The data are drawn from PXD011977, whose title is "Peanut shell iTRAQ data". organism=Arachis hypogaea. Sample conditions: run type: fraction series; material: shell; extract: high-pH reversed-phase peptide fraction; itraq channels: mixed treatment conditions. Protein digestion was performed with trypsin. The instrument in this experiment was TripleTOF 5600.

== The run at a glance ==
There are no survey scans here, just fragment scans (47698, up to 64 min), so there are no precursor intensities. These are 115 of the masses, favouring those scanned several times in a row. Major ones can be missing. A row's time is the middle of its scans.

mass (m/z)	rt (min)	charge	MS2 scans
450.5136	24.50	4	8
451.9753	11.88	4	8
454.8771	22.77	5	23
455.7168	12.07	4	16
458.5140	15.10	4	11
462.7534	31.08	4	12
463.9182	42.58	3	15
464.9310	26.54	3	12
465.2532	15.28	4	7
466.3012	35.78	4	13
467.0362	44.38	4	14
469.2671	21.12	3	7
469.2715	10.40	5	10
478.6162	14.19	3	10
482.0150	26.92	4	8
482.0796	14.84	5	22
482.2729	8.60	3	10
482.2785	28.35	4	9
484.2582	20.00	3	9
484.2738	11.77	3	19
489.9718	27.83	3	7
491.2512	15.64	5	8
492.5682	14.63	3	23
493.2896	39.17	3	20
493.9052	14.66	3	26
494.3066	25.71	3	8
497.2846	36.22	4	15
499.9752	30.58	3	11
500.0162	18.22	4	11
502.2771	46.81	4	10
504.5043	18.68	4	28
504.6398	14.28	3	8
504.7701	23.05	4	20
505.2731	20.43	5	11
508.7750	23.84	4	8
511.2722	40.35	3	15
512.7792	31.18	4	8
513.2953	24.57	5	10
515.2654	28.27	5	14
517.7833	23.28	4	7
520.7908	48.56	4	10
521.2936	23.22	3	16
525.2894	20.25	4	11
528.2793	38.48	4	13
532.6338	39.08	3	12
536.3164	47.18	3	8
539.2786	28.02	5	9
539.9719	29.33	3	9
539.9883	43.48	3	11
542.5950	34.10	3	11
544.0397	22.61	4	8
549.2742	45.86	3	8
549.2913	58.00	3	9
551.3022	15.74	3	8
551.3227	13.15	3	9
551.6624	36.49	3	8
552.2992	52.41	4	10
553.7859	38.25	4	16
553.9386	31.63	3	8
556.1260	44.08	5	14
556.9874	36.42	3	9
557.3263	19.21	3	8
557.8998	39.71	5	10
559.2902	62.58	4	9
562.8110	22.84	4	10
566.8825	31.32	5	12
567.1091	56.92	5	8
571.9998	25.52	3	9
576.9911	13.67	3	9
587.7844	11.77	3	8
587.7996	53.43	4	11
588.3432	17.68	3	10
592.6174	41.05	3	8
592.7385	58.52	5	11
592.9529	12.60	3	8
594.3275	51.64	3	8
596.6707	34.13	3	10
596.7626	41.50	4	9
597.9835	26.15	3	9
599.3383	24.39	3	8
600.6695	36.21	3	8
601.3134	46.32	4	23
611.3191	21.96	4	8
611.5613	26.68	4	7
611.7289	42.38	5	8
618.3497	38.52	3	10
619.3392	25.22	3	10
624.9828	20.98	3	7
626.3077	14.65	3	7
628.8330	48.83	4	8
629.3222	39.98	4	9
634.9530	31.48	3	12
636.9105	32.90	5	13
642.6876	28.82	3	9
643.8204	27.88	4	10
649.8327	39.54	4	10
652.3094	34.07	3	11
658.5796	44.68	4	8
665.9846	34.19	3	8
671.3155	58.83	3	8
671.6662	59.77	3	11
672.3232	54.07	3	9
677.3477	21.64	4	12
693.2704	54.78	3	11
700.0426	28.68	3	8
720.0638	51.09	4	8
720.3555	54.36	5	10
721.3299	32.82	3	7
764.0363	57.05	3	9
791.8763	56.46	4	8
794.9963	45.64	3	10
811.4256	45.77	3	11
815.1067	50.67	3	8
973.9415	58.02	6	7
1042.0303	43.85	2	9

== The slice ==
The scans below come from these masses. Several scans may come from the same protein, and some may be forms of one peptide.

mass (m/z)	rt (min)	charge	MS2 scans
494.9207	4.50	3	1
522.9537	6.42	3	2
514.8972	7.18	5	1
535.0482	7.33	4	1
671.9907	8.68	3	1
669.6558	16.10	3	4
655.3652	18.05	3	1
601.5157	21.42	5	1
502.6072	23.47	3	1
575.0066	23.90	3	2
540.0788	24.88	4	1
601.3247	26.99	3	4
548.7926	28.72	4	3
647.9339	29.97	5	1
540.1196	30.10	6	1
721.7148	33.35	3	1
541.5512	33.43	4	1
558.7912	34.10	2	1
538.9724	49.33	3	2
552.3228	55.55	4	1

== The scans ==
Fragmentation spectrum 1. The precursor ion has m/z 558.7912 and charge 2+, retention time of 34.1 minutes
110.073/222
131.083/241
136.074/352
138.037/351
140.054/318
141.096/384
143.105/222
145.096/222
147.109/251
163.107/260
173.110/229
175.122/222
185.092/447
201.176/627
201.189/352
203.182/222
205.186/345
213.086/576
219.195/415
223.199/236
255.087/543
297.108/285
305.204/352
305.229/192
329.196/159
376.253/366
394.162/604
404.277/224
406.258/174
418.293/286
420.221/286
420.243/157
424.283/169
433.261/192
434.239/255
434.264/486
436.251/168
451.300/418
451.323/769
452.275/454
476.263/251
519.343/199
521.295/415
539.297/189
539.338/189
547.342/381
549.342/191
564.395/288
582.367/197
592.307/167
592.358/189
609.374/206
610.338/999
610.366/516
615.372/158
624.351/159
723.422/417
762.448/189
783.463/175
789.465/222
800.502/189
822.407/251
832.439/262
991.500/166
Interpreted peaks:
- imm Y, 136.074
- y2, 297.108
- tag ion, 305.204
- y3, 394.162
- a1, 424.283
- b1, 452.275
- b2-H2O, 521.295
- b2, 539.297
- a3, 582.367
- b3-H2O, 592.358
- b3, 610.338
- b4, 723.422
Best hit: (itraq8)-FSAIPDY
Posterior probability: 99%
From: Uncharacterized protein (Ahy_A06g026292, A0A444YGC9)

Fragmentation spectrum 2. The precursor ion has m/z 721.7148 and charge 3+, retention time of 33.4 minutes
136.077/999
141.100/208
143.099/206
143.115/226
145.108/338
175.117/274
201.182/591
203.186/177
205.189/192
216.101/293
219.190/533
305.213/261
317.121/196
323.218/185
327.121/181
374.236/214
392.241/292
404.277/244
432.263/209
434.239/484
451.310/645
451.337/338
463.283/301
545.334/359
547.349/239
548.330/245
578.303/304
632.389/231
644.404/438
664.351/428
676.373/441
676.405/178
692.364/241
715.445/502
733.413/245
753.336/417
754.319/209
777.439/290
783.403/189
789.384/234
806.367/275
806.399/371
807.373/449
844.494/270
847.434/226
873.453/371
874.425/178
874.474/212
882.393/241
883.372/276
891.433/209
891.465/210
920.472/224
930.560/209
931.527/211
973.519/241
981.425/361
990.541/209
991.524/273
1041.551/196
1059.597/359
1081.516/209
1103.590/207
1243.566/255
Interpreted peaks:
- y1, 175.117
- int GGT, 216.101
- tag ion, 305.213
- y4, 432.263
- b1, 434.239
- y5, 545.334
- b2, 547.349
- y11-NH3(2+), 578.303
- y6, 644.404
- b3, 676.373
- y7, 715.445
- b4, 733.413
- b6-H2O, 873.453
- b6, 891.465
- y9, 930.560
- b7, 990.541
- y10-H2O, 1041.551
- y10, 1059.597
- b8, 1103.590
Best hit: (itraq8)-EIEGGTVLESQAVLVASR via the M+1 peak
Posterior probability: 80%
Lower-ranked matches: (itraq8)-EIEGGTVLESQ(deam)AVLVASR (5%)
A deamidated peptide is hard to tell from a heavier isotope of the unmodified one.
From: ATP phosphoribosyltransferase (Ahy_B04g069254, A0A444ZC22)

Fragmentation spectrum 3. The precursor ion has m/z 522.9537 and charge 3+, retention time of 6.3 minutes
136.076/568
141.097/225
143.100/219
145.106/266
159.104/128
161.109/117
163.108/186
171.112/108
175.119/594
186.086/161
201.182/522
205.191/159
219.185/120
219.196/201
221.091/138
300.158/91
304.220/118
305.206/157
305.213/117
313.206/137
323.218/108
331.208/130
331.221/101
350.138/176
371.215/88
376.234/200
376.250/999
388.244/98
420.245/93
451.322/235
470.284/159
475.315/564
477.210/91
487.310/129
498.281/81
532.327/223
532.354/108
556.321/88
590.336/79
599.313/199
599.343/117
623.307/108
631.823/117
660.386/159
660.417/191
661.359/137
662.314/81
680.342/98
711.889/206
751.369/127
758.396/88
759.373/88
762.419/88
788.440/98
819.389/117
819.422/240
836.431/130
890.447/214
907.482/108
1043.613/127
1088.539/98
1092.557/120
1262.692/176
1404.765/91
Interpreted peaks:
- imm Y, 136.076
- y1, 175.119
- int GQ, 186.086
- int GY, 221.091
- y5-NH3(2+), 300.158
- tag ion, 305.213
- y2-H2O, 313.206
- y2, 331.221
- int GYE, 350.138
- y3-NH3, 371.215
- b1, 376.250
- y3, 388.244
- y4-NH3, 470.284
- b2, 475.315
- y4, 487.310
- b3, 532.327
- y5-NH3, 599.313
- b4, 660.386
- y6-NH3, 762.419
- b6, 788.440
- y7-NH3, 819.422
- y7, 836.431
- y8-NH3, 890.447
- y8, 907.482
- y10, 1092.557
Best hit: (itraq8)-AVGQAGYEVGRR
Posterior probability: 99%
From: Uncharacterized protein (DS421_19g665770, A0A6B9VBK0)

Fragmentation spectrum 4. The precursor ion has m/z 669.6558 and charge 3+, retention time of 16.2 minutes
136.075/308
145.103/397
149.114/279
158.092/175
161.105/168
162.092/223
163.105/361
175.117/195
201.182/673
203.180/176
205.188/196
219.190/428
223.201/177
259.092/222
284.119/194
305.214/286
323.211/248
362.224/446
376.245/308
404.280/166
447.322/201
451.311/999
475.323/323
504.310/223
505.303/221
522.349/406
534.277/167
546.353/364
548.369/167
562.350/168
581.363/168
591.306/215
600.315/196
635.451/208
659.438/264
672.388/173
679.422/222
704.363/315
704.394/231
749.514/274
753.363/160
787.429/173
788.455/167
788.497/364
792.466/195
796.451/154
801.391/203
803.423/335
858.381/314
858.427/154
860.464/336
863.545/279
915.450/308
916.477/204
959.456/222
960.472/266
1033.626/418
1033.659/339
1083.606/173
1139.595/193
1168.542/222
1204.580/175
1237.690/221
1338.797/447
Interpreted peaks:
- imm Y, 136.075
- y1-NH3, 158.092
- y1, 175.117
- tag ion, 305.214
- b2, 534.277
- b3, 591.306
- y4, 600.315
- b4, 704.394
- y6, 801.391
- y7, 858.427
- b6, 860.464
- y8, 959.456
- y8+i, 960.472
- y11, 1204.580
Best hit: (itraq8)-NN(deam)GIVGSTTGSNYYVR
Posterior probability: 85%
Lower-ranked matches: (itraq8)-N(deam)NGIVGSTTGSNYYVR (15%)
Positional isomers that this scan does not fully resolve.
From: 26S proteasome regulatory subunit 6B homolog (Ahy_A01g003134, A0A445ESM3)

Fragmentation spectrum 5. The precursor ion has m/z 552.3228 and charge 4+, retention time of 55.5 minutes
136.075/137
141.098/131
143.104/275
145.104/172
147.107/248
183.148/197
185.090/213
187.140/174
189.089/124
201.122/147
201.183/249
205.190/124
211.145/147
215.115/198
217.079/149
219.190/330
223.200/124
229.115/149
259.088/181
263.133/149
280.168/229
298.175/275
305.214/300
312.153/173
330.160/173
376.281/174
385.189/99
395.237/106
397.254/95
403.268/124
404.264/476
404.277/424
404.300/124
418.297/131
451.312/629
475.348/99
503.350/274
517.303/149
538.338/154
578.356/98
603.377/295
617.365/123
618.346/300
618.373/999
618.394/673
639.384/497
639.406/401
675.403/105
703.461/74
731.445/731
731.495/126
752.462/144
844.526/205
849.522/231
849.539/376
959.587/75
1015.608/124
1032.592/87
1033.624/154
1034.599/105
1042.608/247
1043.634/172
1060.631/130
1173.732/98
Interpreted peaks:
- int LPS-H2O, 280.168
- int LPS, 298.175
- tag ion, 305.214
- int LDT-H2O, 312.153
- int LDT, 330.160
- a1, 376.281
- b1, 404.277
- y1, 451.312
- a2, 475.348
- b2, 503.350
- y7(2+), 517.303
- b3, 618.373
- y3, 639.406
- a4, 703.461
- b4, 731.445
- y4, 752.462
- b5, 844.526
- y5, 849.539
- b6, 959.587
- y7-H2O, 1015.608
- y7, 1033.624
- b7-H2O, 1042.608
- b7, 1060.631
- b8, 1173.732
Best hit: (itraq8)-VVDLLDTLPSPLSTK(itraq8)
Posterior probability: 99%
From: Glutamate decarboxylase (Ahy_B05g075661, A0A444Z1P6)

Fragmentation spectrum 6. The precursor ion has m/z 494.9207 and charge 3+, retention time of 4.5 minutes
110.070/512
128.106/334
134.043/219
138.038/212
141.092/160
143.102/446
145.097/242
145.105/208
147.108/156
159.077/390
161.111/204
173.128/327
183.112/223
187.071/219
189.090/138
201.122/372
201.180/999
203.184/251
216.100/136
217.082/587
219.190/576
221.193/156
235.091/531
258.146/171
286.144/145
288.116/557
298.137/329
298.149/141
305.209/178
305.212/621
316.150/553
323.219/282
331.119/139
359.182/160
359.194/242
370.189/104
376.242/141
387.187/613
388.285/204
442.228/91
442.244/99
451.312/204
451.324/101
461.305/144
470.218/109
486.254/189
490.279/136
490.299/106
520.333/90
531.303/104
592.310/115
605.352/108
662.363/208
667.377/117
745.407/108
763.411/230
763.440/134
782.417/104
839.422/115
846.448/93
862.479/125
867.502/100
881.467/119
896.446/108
Interpreted peaks:
- y1, 134.043
- a2, 173.128
- b2-H2O, 183.112
- b2, 201.122
- int TGG, 216.100
- y2-H2O, 217.082
- y2, 235.091
- int VTG, 258.146
- int TDA, 288.116
- b3-H2O, 298.137
- tag ion, 305.212
- b3, 316.150
- int TGGD, 331.119
- a4, 359.194
- b4, 387.187
- b5, 486.254
- int GDK(itraq8), 605.352
- y3, 667.377
- y4, 782.417
- y5, 839.422
- y6, 896.446
Best hit: VTDAVTGGDK(itraq8)TD
Posterior probability: 99%
From: Uncharacterized protein (DS421_19g665770, A0A6B9VBK0)

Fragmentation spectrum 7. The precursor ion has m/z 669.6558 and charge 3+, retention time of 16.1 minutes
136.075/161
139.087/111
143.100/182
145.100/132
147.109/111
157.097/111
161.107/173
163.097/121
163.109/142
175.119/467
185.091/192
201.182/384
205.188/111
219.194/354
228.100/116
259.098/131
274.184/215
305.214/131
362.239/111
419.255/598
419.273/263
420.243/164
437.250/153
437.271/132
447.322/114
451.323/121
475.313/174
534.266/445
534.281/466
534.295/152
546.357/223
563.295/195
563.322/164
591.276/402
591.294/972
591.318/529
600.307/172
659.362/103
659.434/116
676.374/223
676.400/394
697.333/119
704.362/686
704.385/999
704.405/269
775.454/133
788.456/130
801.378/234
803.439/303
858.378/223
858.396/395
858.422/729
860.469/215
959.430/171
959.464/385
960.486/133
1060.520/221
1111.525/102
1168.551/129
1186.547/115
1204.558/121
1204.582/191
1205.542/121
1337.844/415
The same precursor as scan 4 and at about the same time. The peaks in common include scan 4's b4, b6, y1, y4, y6, y7, y8 and y11.
Interpreted peaks:
- imm Y, 136.075
- int VG, 157.097
- y1, 175.119
- y2, 274.184
- tag ion, 305.214
- b1, 419.255
- y3, 437.250
- b2, 534.281
- a3, 563.322
- b3, 591.294
- y4, 600.307
- a4, 676.400
- y5-NH3, 697.333
- b4, 704.385
- a5, 775.454
- y6, 801.378
- b5, 803.439
- y7, 858.422
- b6, 860.469
- y8, 959.464
- y9, 1060.520
- y11-H2O, 1186.547
- y11, 1204.558
- y11+i, 1205.542
Best hit: (itraq8)-NN(deam)GIVGSTTGSNYYVR
Posterior probability: 90%
Lower-ranked matches: (itraq8)-N(deam)NGIVGSTTGSNYYVR (5%)
Positional isomers that this scan does not fully resolve.
From: 26S proteasome regulatory subunit 6B homolog (Ahy_A01g003134, A0A445ESM3)

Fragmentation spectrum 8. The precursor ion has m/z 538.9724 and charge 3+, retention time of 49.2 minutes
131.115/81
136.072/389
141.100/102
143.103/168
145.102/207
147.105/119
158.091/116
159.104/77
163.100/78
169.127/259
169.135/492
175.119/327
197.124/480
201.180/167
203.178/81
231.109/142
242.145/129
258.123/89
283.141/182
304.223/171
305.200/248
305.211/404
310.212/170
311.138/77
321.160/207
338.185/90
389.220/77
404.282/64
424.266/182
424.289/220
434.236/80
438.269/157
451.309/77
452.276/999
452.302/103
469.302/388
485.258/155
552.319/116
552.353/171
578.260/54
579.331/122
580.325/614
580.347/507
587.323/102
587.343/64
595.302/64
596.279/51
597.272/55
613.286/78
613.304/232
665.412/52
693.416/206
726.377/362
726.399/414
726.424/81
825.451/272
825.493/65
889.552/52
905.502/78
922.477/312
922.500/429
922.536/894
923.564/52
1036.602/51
Interpreted peaks:
- y1-NH3, 158.091
- y1, 175.119
- tag ion, 305.211
- int IPV, 310.212
- y2-NH3, 321.160
- y2, 338.185
- int IQF, 389.220
- a1, 424.289
- int QIPV, 438.269
- b1, 452.276
- y3, 485.258
- a2, 552.353
- b2, 580.347
- y4-H2O, 595.302
- y4-NH3, 596.279
- y4, 613.304
- a3, 665.412
- b3, 693.416
- y5, 726.399
- y6, 825.451
- b5, 889.552
- y7-NH3, 905.502
- y7, 922.500
Best hit: (itraq8)-FQIPVIQFYR
Posterior probability: 99%
From: Benzyl alcohol O-benzoyltransferase (Ahy_B08g089998, A0A444XZD6)

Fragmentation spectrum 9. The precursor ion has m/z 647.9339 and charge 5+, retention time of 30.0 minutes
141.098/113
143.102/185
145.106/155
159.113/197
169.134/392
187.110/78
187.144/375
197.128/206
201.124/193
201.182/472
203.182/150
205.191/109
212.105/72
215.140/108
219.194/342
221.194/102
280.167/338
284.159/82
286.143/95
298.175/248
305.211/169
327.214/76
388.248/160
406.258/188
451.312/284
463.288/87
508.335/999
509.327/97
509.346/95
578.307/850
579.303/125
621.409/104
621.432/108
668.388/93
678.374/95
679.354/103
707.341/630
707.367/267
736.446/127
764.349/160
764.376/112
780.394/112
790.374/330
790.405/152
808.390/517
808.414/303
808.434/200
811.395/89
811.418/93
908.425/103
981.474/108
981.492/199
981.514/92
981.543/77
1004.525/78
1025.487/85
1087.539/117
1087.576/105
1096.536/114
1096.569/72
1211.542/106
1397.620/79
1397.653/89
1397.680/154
Interpreted peaks:
- int TPV-H2O, 280.167
- int DGI, 286.143
- int TPV, 298.175
- tag ion, 305.211
- int GIR, 327.214
- b1, 406.258
- y1, 451.312
- b2, 463.288
- y2, 508.335
- y2+i, 509.346
- b3, 578.307
- b3+i, 579.303
- y3, 621.432
- a4, 679.354
- b4, 707.341
- y4, 736.446
- a5, 780.394
- b5-H2O, 790.374
- b5, 808.390
- b7, 1004.525
- b8-H2O, 1087.576
Best hit: (itraq8)-TGDETPVTISVDDGIRPNASVADLGK(itraq8)
Posterior probability: 90%
From: acetyl-CoA C-acyltransferase (PKT, A0A0R4UXQ1)

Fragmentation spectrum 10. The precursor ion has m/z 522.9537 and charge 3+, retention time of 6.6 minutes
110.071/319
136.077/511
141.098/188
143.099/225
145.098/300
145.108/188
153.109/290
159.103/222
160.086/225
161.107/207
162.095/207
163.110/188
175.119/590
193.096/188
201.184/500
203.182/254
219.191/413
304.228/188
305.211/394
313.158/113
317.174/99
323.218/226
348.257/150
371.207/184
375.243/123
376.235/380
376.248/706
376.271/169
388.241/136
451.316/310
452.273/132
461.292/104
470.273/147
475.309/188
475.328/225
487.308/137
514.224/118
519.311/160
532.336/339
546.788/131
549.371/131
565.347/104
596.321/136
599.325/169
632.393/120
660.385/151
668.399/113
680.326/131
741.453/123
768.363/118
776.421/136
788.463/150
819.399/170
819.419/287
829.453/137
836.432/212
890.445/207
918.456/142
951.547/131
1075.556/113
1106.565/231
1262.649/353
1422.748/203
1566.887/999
The same precursor as scan 3 and at about the same time. Shared peaks include scan 3's b1, b2, b3, b4, y1, y3, y4 and y7.
Interpreted peaks:
- imm Y, 136.077
- y1, 175.119
- tag ion, 305.211
- a1, 348.257
- y3-NH3, 371.207
- b1, 376.248
- y3, 388.241
- y4-NH3, 470.273
- b2, 475.309
- y4, 487.308
- b3, 532.336
- y10(2+), 546.788
- y11(2+), 596.321
- y5-NH3, 599.325
- a4, 632.393
- b4, 660.385
- b6, 788.463
- y7-NH3, 819.419
- y7, 836.432
- y8-NH3, 890.445
- b7, 951.547
- y10-NH3, 1075.556
Best hit: (itraq8)-AVGQAGYEVGRR
Posterior probability: 99%
From: Uncharacterized protein (DS421_19g665770, A0A6B9VBK0)

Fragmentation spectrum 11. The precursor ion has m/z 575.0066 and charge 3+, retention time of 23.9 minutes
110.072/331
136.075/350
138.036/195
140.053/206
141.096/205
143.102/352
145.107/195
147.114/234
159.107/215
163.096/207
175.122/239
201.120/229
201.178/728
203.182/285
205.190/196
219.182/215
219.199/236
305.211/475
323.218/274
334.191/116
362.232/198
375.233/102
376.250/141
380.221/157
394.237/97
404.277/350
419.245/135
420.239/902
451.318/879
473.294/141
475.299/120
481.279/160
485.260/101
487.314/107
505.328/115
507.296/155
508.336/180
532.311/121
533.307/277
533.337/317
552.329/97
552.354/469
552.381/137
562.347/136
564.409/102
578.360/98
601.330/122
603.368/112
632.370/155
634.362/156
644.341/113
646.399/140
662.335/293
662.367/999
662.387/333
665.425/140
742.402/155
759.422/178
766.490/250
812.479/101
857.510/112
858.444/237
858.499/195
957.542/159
Interpreted peaks:
- tag ion, 305.211
- y4-NH3(2+), 375.233
- b1, 420.239
- y1, 451.318
- a2, 505.328
- b2, 533.337
- y2, 552.354
- a3, 634.362
- b3-H2O, 644.341
- b3, 662.367
- y3, 665.425
- b4, 759.422
- y4, 766.490
- b5, 858.499
- b6, 957.542
Best hit: (itraq8)-DIEPVVTLTK(itraq8)
Posterior probability: 99%
From: Uncharacterized protein (DS421_19g644280, A0A6B9V583)

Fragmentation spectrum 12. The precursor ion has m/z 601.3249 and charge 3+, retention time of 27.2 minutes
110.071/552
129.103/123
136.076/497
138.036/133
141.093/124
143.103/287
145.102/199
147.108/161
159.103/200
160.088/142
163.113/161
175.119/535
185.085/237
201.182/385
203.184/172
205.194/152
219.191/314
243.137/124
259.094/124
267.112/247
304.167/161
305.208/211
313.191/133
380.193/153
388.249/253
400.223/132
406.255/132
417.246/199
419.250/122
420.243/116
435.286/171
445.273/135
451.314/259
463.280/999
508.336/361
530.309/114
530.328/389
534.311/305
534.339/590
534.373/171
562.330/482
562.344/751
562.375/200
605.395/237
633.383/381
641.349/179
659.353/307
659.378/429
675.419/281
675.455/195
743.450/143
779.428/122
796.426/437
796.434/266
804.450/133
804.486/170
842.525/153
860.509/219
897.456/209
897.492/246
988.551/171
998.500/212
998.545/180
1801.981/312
Interpreted peaks:
- imm H, 110.071
- y1, 175.119
- int LE, 243.137
- int HE, 267.112
- y2, 304.167
- tag ion, 305.208
- int HEI, 380.193
- y3-NH3, 400.223
- b1, 406.255
- y3, 417.246
- a2, 435.286
- b2-H2O, 445.273
- b2, 463.280
- y4, 530.328
- a3, 534.339
- b3, 562.344
- y5-H2O, 641.349
- y5, 659.378
- b4, 675.419
- y6-NH3, 779.428
- y6, 796.434
- b5, 804.486
- y7, 897.492
- b7-H2O, 988.551
- y8, 998.545
- parent, 1801.981
Best hit: (itraq8)-TGVLETTHEILER
Posterior probability: 99%
From: ATP phosphoribosyltransferase (Ahy_B04g069254, A0A444ZC22)

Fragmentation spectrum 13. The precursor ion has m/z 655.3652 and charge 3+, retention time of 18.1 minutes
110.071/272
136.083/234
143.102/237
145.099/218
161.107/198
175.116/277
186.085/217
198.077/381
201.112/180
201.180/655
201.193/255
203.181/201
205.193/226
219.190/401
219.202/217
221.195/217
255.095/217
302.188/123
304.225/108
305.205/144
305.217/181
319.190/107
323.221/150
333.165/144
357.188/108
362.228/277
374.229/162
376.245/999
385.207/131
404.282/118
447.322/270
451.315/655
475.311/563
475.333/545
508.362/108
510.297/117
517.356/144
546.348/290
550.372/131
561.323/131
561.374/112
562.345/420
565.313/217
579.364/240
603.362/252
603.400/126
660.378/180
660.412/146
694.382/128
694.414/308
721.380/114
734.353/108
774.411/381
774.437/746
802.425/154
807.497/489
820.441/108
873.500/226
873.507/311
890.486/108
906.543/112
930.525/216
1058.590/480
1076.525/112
Interpreted peaks:
- tag ion, 305.205
- b1, 376.245
- a2, 447.322
- y1, 451.315
- b2, 475.311
- y2-NH3, 562.345
- y2, 579.364
- b3, 603.362
- b4, 660.412
- y3, 694.414
- b5, 774.437
- y4, 807.497
- b6, 873.507
- y5, 906.543
- b7, 930.525
- b8, 1058.590
Best hit: (itraq8)-AVQGNVGQVLDQK(itraq8)
Posterior probability: 99%
From: ABC transporter E family member (Ahy_Scaffold1g107279, A0A444WV33)

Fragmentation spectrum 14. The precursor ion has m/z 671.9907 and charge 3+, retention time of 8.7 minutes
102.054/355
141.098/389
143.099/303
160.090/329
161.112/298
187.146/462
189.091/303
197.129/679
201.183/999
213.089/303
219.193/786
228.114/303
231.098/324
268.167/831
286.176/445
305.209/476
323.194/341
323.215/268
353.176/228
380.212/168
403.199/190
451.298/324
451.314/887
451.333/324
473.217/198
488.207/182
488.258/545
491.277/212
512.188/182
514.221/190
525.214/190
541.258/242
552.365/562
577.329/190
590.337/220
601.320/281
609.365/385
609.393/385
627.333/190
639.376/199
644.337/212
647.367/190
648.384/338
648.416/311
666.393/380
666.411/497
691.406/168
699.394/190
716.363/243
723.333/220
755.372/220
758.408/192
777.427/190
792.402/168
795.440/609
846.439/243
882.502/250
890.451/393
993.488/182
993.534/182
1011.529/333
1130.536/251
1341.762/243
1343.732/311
Interpreted peaks:
- imm E, 102.054
- a2, 187.146
- b2-H2O, 197.129
- b3-H2O, 268.167
- b3, 286.176
- y3(2+), 305.209
- y1, 451.314
- y2, 552.365
- y3, 609.393
- b7, 644.337
- y4-H2O, 648.384
- y4, 666.411
- b8-H2O, 755.372
- y5-H2O, 777.427
- y5, 795.440
- y6, 882.502
- y7-H2O, 993.534
- y7, 1011.529
Best hit: ITALGSTETEESEGGTK(itraq8)
Posterior probability: 99%
From: Protein HHL1 (Ahy_A10g050525, A0A445B9J3)

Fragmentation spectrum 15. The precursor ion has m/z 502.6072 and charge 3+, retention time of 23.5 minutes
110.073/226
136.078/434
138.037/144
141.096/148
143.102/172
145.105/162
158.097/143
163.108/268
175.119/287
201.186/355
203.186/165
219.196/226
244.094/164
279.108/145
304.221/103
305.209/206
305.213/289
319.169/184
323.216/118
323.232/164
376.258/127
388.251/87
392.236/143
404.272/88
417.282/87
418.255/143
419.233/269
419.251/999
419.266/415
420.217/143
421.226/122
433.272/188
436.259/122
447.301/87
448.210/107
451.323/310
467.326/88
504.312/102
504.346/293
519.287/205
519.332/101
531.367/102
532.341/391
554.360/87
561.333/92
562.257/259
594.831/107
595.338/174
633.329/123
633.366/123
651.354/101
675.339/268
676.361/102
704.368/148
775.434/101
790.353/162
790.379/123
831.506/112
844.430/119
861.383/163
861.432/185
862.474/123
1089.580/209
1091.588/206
Interpreted peaks:
- y1-NH3, 158.097
- y1, 175.119
- tag ion, 305.213
- y3, 319.169
- b1, 419.251
- y4, 448.210
- a2, 504.346
- b2, 532.341
- y5, 562.257
- y6, 675.339
- y7, 790.379
- b5, 831.506
- y8, 861.383
Best hit: (itraq8)-NILADINEGSR
Posterior probability: 99%
From: Transcription factor Pur-alpha 1 (Ahy_A04g020325, A0A444ZHK3)

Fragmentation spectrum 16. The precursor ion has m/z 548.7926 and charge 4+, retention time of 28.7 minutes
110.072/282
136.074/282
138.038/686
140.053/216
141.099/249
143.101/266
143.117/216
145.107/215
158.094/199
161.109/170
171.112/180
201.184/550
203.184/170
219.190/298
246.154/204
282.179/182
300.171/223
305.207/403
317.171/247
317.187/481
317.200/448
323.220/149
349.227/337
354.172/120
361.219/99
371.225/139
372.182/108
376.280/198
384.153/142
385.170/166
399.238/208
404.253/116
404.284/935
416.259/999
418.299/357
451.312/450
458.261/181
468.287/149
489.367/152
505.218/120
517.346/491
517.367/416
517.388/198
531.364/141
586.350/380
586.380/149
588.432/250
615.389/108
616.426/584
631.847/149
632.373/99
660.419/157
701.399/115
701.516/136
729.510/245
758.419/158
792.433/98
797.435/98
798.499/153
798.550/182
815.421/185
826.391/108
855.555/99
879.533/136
Interpreted peaks: none made
Best hit: not identified

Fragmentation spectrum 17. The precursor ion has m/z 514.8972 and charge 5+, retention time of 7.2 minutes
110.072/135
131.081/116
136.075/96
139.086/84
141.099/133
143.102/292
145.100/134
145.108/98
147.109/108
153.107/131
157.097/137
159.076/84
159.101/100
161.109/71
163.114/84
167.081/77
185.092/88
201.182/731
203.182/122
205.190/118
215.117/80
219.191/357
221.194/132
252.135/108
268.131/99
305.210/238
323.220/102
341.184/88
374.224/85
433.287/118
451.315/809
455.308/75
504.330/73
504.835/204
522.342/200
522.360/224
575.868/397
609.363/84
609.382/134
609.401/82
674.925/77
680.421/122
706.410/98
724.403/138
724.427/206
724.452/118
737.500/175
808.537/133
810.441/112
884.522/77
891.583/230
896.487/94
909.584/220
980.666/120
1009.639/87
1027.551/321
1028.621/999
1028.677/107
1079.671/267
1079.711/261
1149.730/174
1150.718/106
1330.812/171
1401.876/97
Interpreted peaks:
- tag ion, 305.210
- int AAPT, 341.184
- y1, 451.315
- b3(2+), 455.308
- b4(2+), 504.835
- y2, 522.360
- b6(2+), 575.868
- y3, 609.382
- b8(2+), 674.925
- y4, 680.421
- b1, 737.500
- b2, 808.537
- b3-H2O, 891.583
- y6, 896.487
- b3, 909.584
- b5, 1079.711
- b6, 1150.718
- b8-H2O, 1330.812
- b9-H2O, 1401.876
Best hit: (itraq8)-K(itraq8)ATVAAPTAAPSTN(deam)ASAK(itraq8)
Posterior probability: 55%
Lower-ranked matches: (itraq8)-K(itraq8)ATVAAPTAAPSTNASAK(itraq8) via the M+1 peak (40%)
A deamidated peptide is hard to tell from a heavier isotope of the unmodified one.
From: CHORD domain-containing protein (Ahy_B09g100176, A0A444XVZ1)

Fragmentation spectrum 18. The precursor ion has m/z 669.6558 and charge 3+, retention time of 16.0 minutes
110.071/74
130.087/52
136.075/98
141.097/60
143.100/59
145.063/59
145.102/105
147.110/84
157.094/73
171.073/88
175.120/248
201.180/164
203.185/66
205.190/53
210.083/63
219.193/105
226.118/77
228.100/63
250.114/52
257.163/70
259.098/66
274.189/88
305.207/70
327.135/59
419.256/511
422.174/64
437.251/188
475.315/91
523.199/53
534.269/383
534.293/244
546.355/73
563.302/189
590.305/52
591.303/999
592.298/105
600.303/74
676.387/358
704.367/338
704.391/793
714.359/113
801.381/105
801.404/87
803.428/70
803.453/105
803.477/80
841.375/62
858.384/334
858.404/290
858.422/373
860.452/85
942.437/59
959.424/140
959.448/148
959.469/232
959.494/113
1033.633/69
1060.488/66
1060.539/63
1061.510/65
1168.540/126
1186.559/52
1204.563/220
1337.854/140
The same precursor as scan 4 and at about the same time. Shared peaks include that scan's b3, b4, b6, y1, y4, y6, y8 and y11.
Interpreted peaks:
- imm Y, 136.075
- int GS, 145.063
- int VG, 157.094
- y1, 175.120
- y2-NH3, 257.163
- y2, 274.189
- tag ion, 305.207
- int YY, 327.135
- b1, 419.256
- y3, 437.251
- b2, 534.293
- a3, 563.302
- b3, 591.303
- b3+i, 592.298
- y4, 600.303
- a4, 676.387
- b4, 704.391
- y5, 714.359
- y6, 801.381
- b5, 803.453
- y7-NH3, 841.375
- y7, 858.404
- b6, 860.452
- y8-NH3, 942.437
- y8, 959.448
- y9, 1060.488
- y11-H2O, 1186.559
- y11, 1204.563
Best hit: (itraq8)-NN(deam)GIVGSTTGSNYYVR
Posterior probability: 98%
From: 26S proteasome regulatory subunit 6B homolog (Ahy_A01g003134, A0A445ESM3)

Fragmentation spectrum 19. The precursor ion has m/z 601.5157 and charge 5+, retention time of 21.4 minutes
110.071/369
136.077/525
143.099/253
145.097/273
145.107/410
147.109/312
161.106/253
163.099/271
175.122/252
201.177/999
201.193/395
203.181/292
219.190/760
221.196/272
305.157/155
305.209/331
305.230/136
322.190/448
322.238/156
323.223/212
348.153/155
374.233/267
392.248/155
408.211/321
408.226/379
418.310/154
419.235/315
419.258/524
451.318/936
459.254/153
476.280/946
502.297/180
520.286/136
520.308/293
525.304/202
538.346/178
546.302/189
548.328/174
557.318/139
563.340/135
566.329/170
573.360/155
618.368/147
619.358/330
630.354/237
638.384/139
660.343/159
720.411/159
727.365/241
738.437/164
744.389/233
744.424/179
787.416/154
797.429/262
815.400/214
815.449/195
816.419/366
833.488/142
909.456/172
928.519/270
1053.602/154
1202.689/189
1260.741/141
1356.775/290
Interpreted peaks:
- tag ion, 305.209
- b1, 419.258
- y1, 451.318
- b2-NH3, 459.254
- b2, 476.280
- y2-H2O, 548.328
- y4(2+), 573.360
- b4, 630.354
- b5-NH3, 727.365
- b5, 744.389
- b6-H2O, 797.429
- b6, 815.449
- b7, 928.519
- y5, 1260.741
Best hit: (itraq8)-NGPGNALTNLDSSTPDK(itraq8)FDK(itraq8)
Posterior probability: 99%
From: Peroxidase (Ahy_B04g069825, A0A444ZDN9)

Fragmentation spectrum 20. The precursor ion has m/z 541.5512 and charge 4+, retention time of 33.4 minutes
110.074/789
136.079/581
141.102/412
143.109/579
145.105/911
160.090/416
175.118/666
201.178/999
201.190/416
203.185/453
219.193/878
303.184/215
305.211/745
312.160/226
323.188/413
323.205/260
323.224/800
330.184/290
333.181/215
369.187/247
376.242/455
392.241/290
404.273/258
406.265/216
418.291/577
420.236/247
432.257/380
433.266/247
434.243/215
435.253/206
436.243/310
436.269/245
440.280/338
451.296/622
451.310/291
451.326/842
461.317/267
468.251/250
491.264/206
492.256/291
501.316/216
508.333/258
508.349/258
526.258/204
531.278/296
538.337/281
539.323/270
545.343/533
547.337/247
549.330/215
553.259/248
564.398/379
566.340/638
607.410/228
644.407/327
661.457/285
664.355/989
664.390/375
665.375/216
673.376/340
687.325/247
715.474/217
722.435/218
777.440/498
Interpreted peaks:
- y1, 175.118
- tag ion, 305.211
- y3, 333.181
- a1, 406.265
- y4, 432.257
- b1, 434.243
- y5, 545.343
- b2, 547.337
- y6, 644.407
Best hit: (itraq8)-EIEGGTVLESQAVLVASR via the M+1 peak
Posterior probability: 85%
From: ATP phosphoribosyltransferase (Ahy_B04g069254, A0A444ZC22)

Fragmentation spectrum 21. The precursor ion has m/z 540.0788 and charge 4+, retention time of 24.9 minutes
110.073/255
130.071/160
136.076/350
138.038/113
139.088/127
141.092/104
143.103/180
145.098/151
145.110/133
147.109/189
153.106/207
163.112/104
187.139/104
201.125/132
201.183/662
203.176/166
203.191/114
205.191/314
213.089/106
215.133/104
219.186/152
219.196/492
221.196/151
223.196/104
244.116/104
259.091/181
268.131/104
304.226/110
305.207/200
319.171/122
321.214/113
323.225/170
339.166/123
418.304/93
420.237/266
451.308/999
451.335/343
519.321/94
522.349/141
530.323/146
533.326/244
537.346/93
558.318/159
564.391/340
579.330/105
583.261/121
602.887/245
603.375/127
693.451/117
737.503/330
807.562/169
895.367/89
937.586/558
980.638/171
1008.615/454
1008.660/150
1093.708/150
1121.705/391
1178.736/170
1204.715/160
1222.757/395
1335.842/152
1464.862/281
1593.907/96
Interpreted peaks:
- tag ion, 305.207
- y1, 451.308
- y2, 564.391
- b6-H2O(2+), 602.887
- b6-NH3(2+), 603.375
- y3, 693.451
- b1, 737.503
- b3, 937.586
- b4, 1008.615
- a5, 1093.708
- b5, 1121.705
- b6-H2O, 1204.715
- b6, 1222.757
- b7, 1335.842
- b8, 1464.862
- b9, 1593.907
Best hit: (itraq8)-K(itraq8)AEALTLEELK(itraq8)
Posterior probability: 99%
From: AAA+ ATPase domain-containing protein (Ahy_A03g012143, A0A445DSM1)

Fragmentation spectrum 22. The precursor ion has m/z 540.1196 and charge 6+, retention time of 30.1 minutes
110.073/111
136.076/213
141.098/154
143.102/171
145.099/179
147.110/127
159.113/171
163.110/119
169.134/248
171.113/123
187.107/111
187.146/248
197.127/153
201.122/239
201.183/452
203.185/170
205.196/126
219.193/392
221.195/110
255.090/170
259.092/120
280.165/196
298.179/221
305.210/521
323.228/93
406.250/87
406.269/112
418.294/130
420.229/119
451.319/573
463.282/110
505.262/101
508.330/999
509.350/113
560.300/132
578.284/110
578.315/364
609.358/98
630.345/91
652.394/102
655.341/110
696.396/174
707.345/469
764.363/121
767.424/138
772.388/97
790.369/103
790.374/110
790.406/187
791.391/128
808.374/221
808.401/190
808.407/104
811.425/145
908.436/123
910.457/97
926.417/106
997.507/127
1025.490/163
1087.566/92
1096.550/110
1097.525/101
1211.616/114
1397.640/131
The same neutral mass as scan 9, in a different charge state and at about the same time. Shared peaks include scan 9's b1, b2, b3, b4, b5, y1 and y2.
Interpreted peaks:
- int TPV-H2O, 280.165
- int TPV, 298.179
- tag ion, 305.210
- b1, 406.269
- y1, 451.319
- b2, 463.282
- y2, 508.330
- b3-H2O, 560.300
- b3, 578.315
- b4, 707.345
- b5-H2O, 790.374
- b5, 808.401
- b8-H2O, 1087.566
Best hit: (itraq8)-TGDETPVTISVDDGIRPNASVADLGK(itraq8)
Posterior probability: 90%
From: acetyl-CoA C-acyltransferase (PKT, A0A0R4UXQ1)

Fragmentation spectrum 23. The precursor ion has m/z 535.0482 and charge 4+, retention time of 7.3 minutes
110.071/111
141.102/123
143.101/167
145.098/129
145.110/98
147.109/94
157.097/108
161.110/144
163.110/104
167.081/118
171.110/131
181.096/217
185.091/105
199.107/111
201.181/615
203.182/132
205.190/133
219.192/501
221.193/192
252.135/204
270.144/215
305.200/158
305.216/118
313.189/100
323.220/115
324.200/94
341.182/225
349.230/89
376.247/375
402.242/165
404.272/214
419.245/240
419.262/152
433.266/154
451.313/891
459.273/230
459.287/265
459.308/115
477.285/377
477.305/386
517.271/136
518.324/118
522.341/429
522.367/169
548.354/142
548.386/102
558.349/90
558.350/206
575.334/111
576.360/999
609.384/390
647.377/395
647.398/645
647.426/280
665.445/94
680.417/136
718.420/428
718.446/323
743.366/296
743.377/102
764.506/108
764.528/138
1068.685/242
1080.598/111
Interpreted peaks:
- int APT-H2O, 252.135
- int APT, 270.144
- y3(2+), 305.200
- tag ion, 305.216
- int AAPT, 341.182
- b1, 376.247
- y1, 451.313
- b2-H2O, 459.287
- b2, 477.305
- y2, 522.367
- a3, 548.354
- b3-H2O, 558.350
- b3, 576.360
- y3, 609.384
- b4, 647.398
- y4, 680.417
- b5, 718.446
Best hit: (itraq8)-ATVAAPTAAPSTNASAK(itraq8)
Posterior probability: 99%
From: CHORD domain-containing protein (Ahy_B09g100176, A0A444XVZ1)

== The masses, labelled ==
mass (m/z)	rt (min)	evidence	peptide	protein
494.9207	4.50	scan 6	VTDAVTGGDK(itraq8)TD	Uncharacterized protein (A0A6B9VBK0)
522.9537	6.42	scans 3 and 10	(itraq8)-AVGQAGYEVGRR	Uncharacterized protein (A0A6B9VBK0)
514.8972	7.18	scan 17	(itraq8)-K(itraq8)ATVAAPTAAPSTN(deam)ASAK(itraq8) (uncertain)	CHORD domain-containing protein (A0A444XVZ1)
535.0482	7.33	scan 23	(itraq8)-ATVAAPTAAPSTNASAK(itraq8)	CHORD domain-containing protein (A0A444XVZ1)
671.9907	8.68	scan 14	ITALGSTETEESEGGTK(itraq8)	Protein HHL1 (A0A445B9J3)
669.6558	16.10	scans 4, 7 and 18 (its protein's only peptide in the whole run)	(itraq8)-NN(deam)GIVGSTTGSNYYVR	26S proteasome regulatory subunit 6B homolog (A0A445ESM3) (rests on one peptide)
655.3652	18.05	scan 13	(itraq8)-AVQGNVGQVLDQK(itraq8)	ABC transporter E family member (A0A444WV33)
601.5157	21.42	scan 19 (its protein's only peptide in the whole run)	(itraq8)-NGPGNALTNLDSSTPDK(itraq8)FDK(itraq8)	Peroxidase (A0A444ZDN9) (rests on one peptide)
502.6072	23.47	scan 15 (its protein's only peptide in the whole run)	(itraq8)-NILADINEGSR	Transcription factor Pur-alpha 1 (A0A444ZHK3) (rests on one peptide)
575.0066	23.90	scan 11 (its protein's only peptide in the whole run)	(itraq8)-DIEPVVTLTK(itraq8)	Uncharacterized protein (A0A6B9V583) (rests on one peptide)
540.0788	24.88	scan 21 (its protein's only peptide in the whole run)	(itraq8)-K(itraq8)AEALTLEELK(itraq8)	AAA+ ATPase domain-containing protein (A0A445DSM1) (rests on one peptide)
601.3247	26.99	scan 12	(itraq8)-TGVLETTHEILER	ATP phosphoribosyltransferase (A0A444ZC22)
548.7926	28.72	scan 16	unknown	-
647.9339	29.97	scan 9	(itraq8)-TGDETPVTISVDDGIRPNASVADLGK(itraq8)	PKT
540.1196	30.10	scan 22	(itraq8)-TGDETPVTISVDDGIRPNASVADLGK(itraq8)	PKT
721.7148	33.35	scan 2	(itraq8)-EIEGGTVLESQAVLVASR via the M+1 peak (uncertain)	ATP phosphoribosyltransferase (A0A444ZC22)
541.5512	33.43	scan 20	(itraq8)-EIEGGTVLESQAVLVASR via the M+1 peak	ATP phosphoribosyltransferase (A0A444ZC22)
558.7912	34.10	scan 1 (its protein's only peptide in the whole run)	(itraq8)-FSAIPDY	Uncharacterized protein (A0A444YGC9) (rests on one peptide)
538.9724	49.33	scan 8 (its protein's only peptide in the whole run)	(itraq8)-FQIPVIQFYR	Benzyl alcohol O-benzoyltransferase (A0A444XZD6) (rests on one peptide)
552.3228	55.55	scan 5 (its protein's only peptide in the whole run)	(itraq8)-VVDLLDTLPSPLSTK(itraq8)	Glutamate decarboxylase (A0A444Z1P6) (rests on one peptide)

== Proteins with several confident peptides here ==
- Scans 2, 12 and 20: 2 peptides of ATP phosphoribosyltransferase (Ahy_B04g069254, A0A444ZC22). These scans cover residues 250-267 and 274-286 of its 396 residues.
- Scans 3, 6 and 10: 2 peptides of Uncharacterized protein (DS421_19g665770, A0A6B9VBK0). These scans cover residues 132-155 of its 155 residues.
- Scans 17 and 23: 2 peptides of CHORD domain-containing protein (Ahy_B09g100176, A0A444XVZ1). These scans cover residues 136-153 of its 280 residues.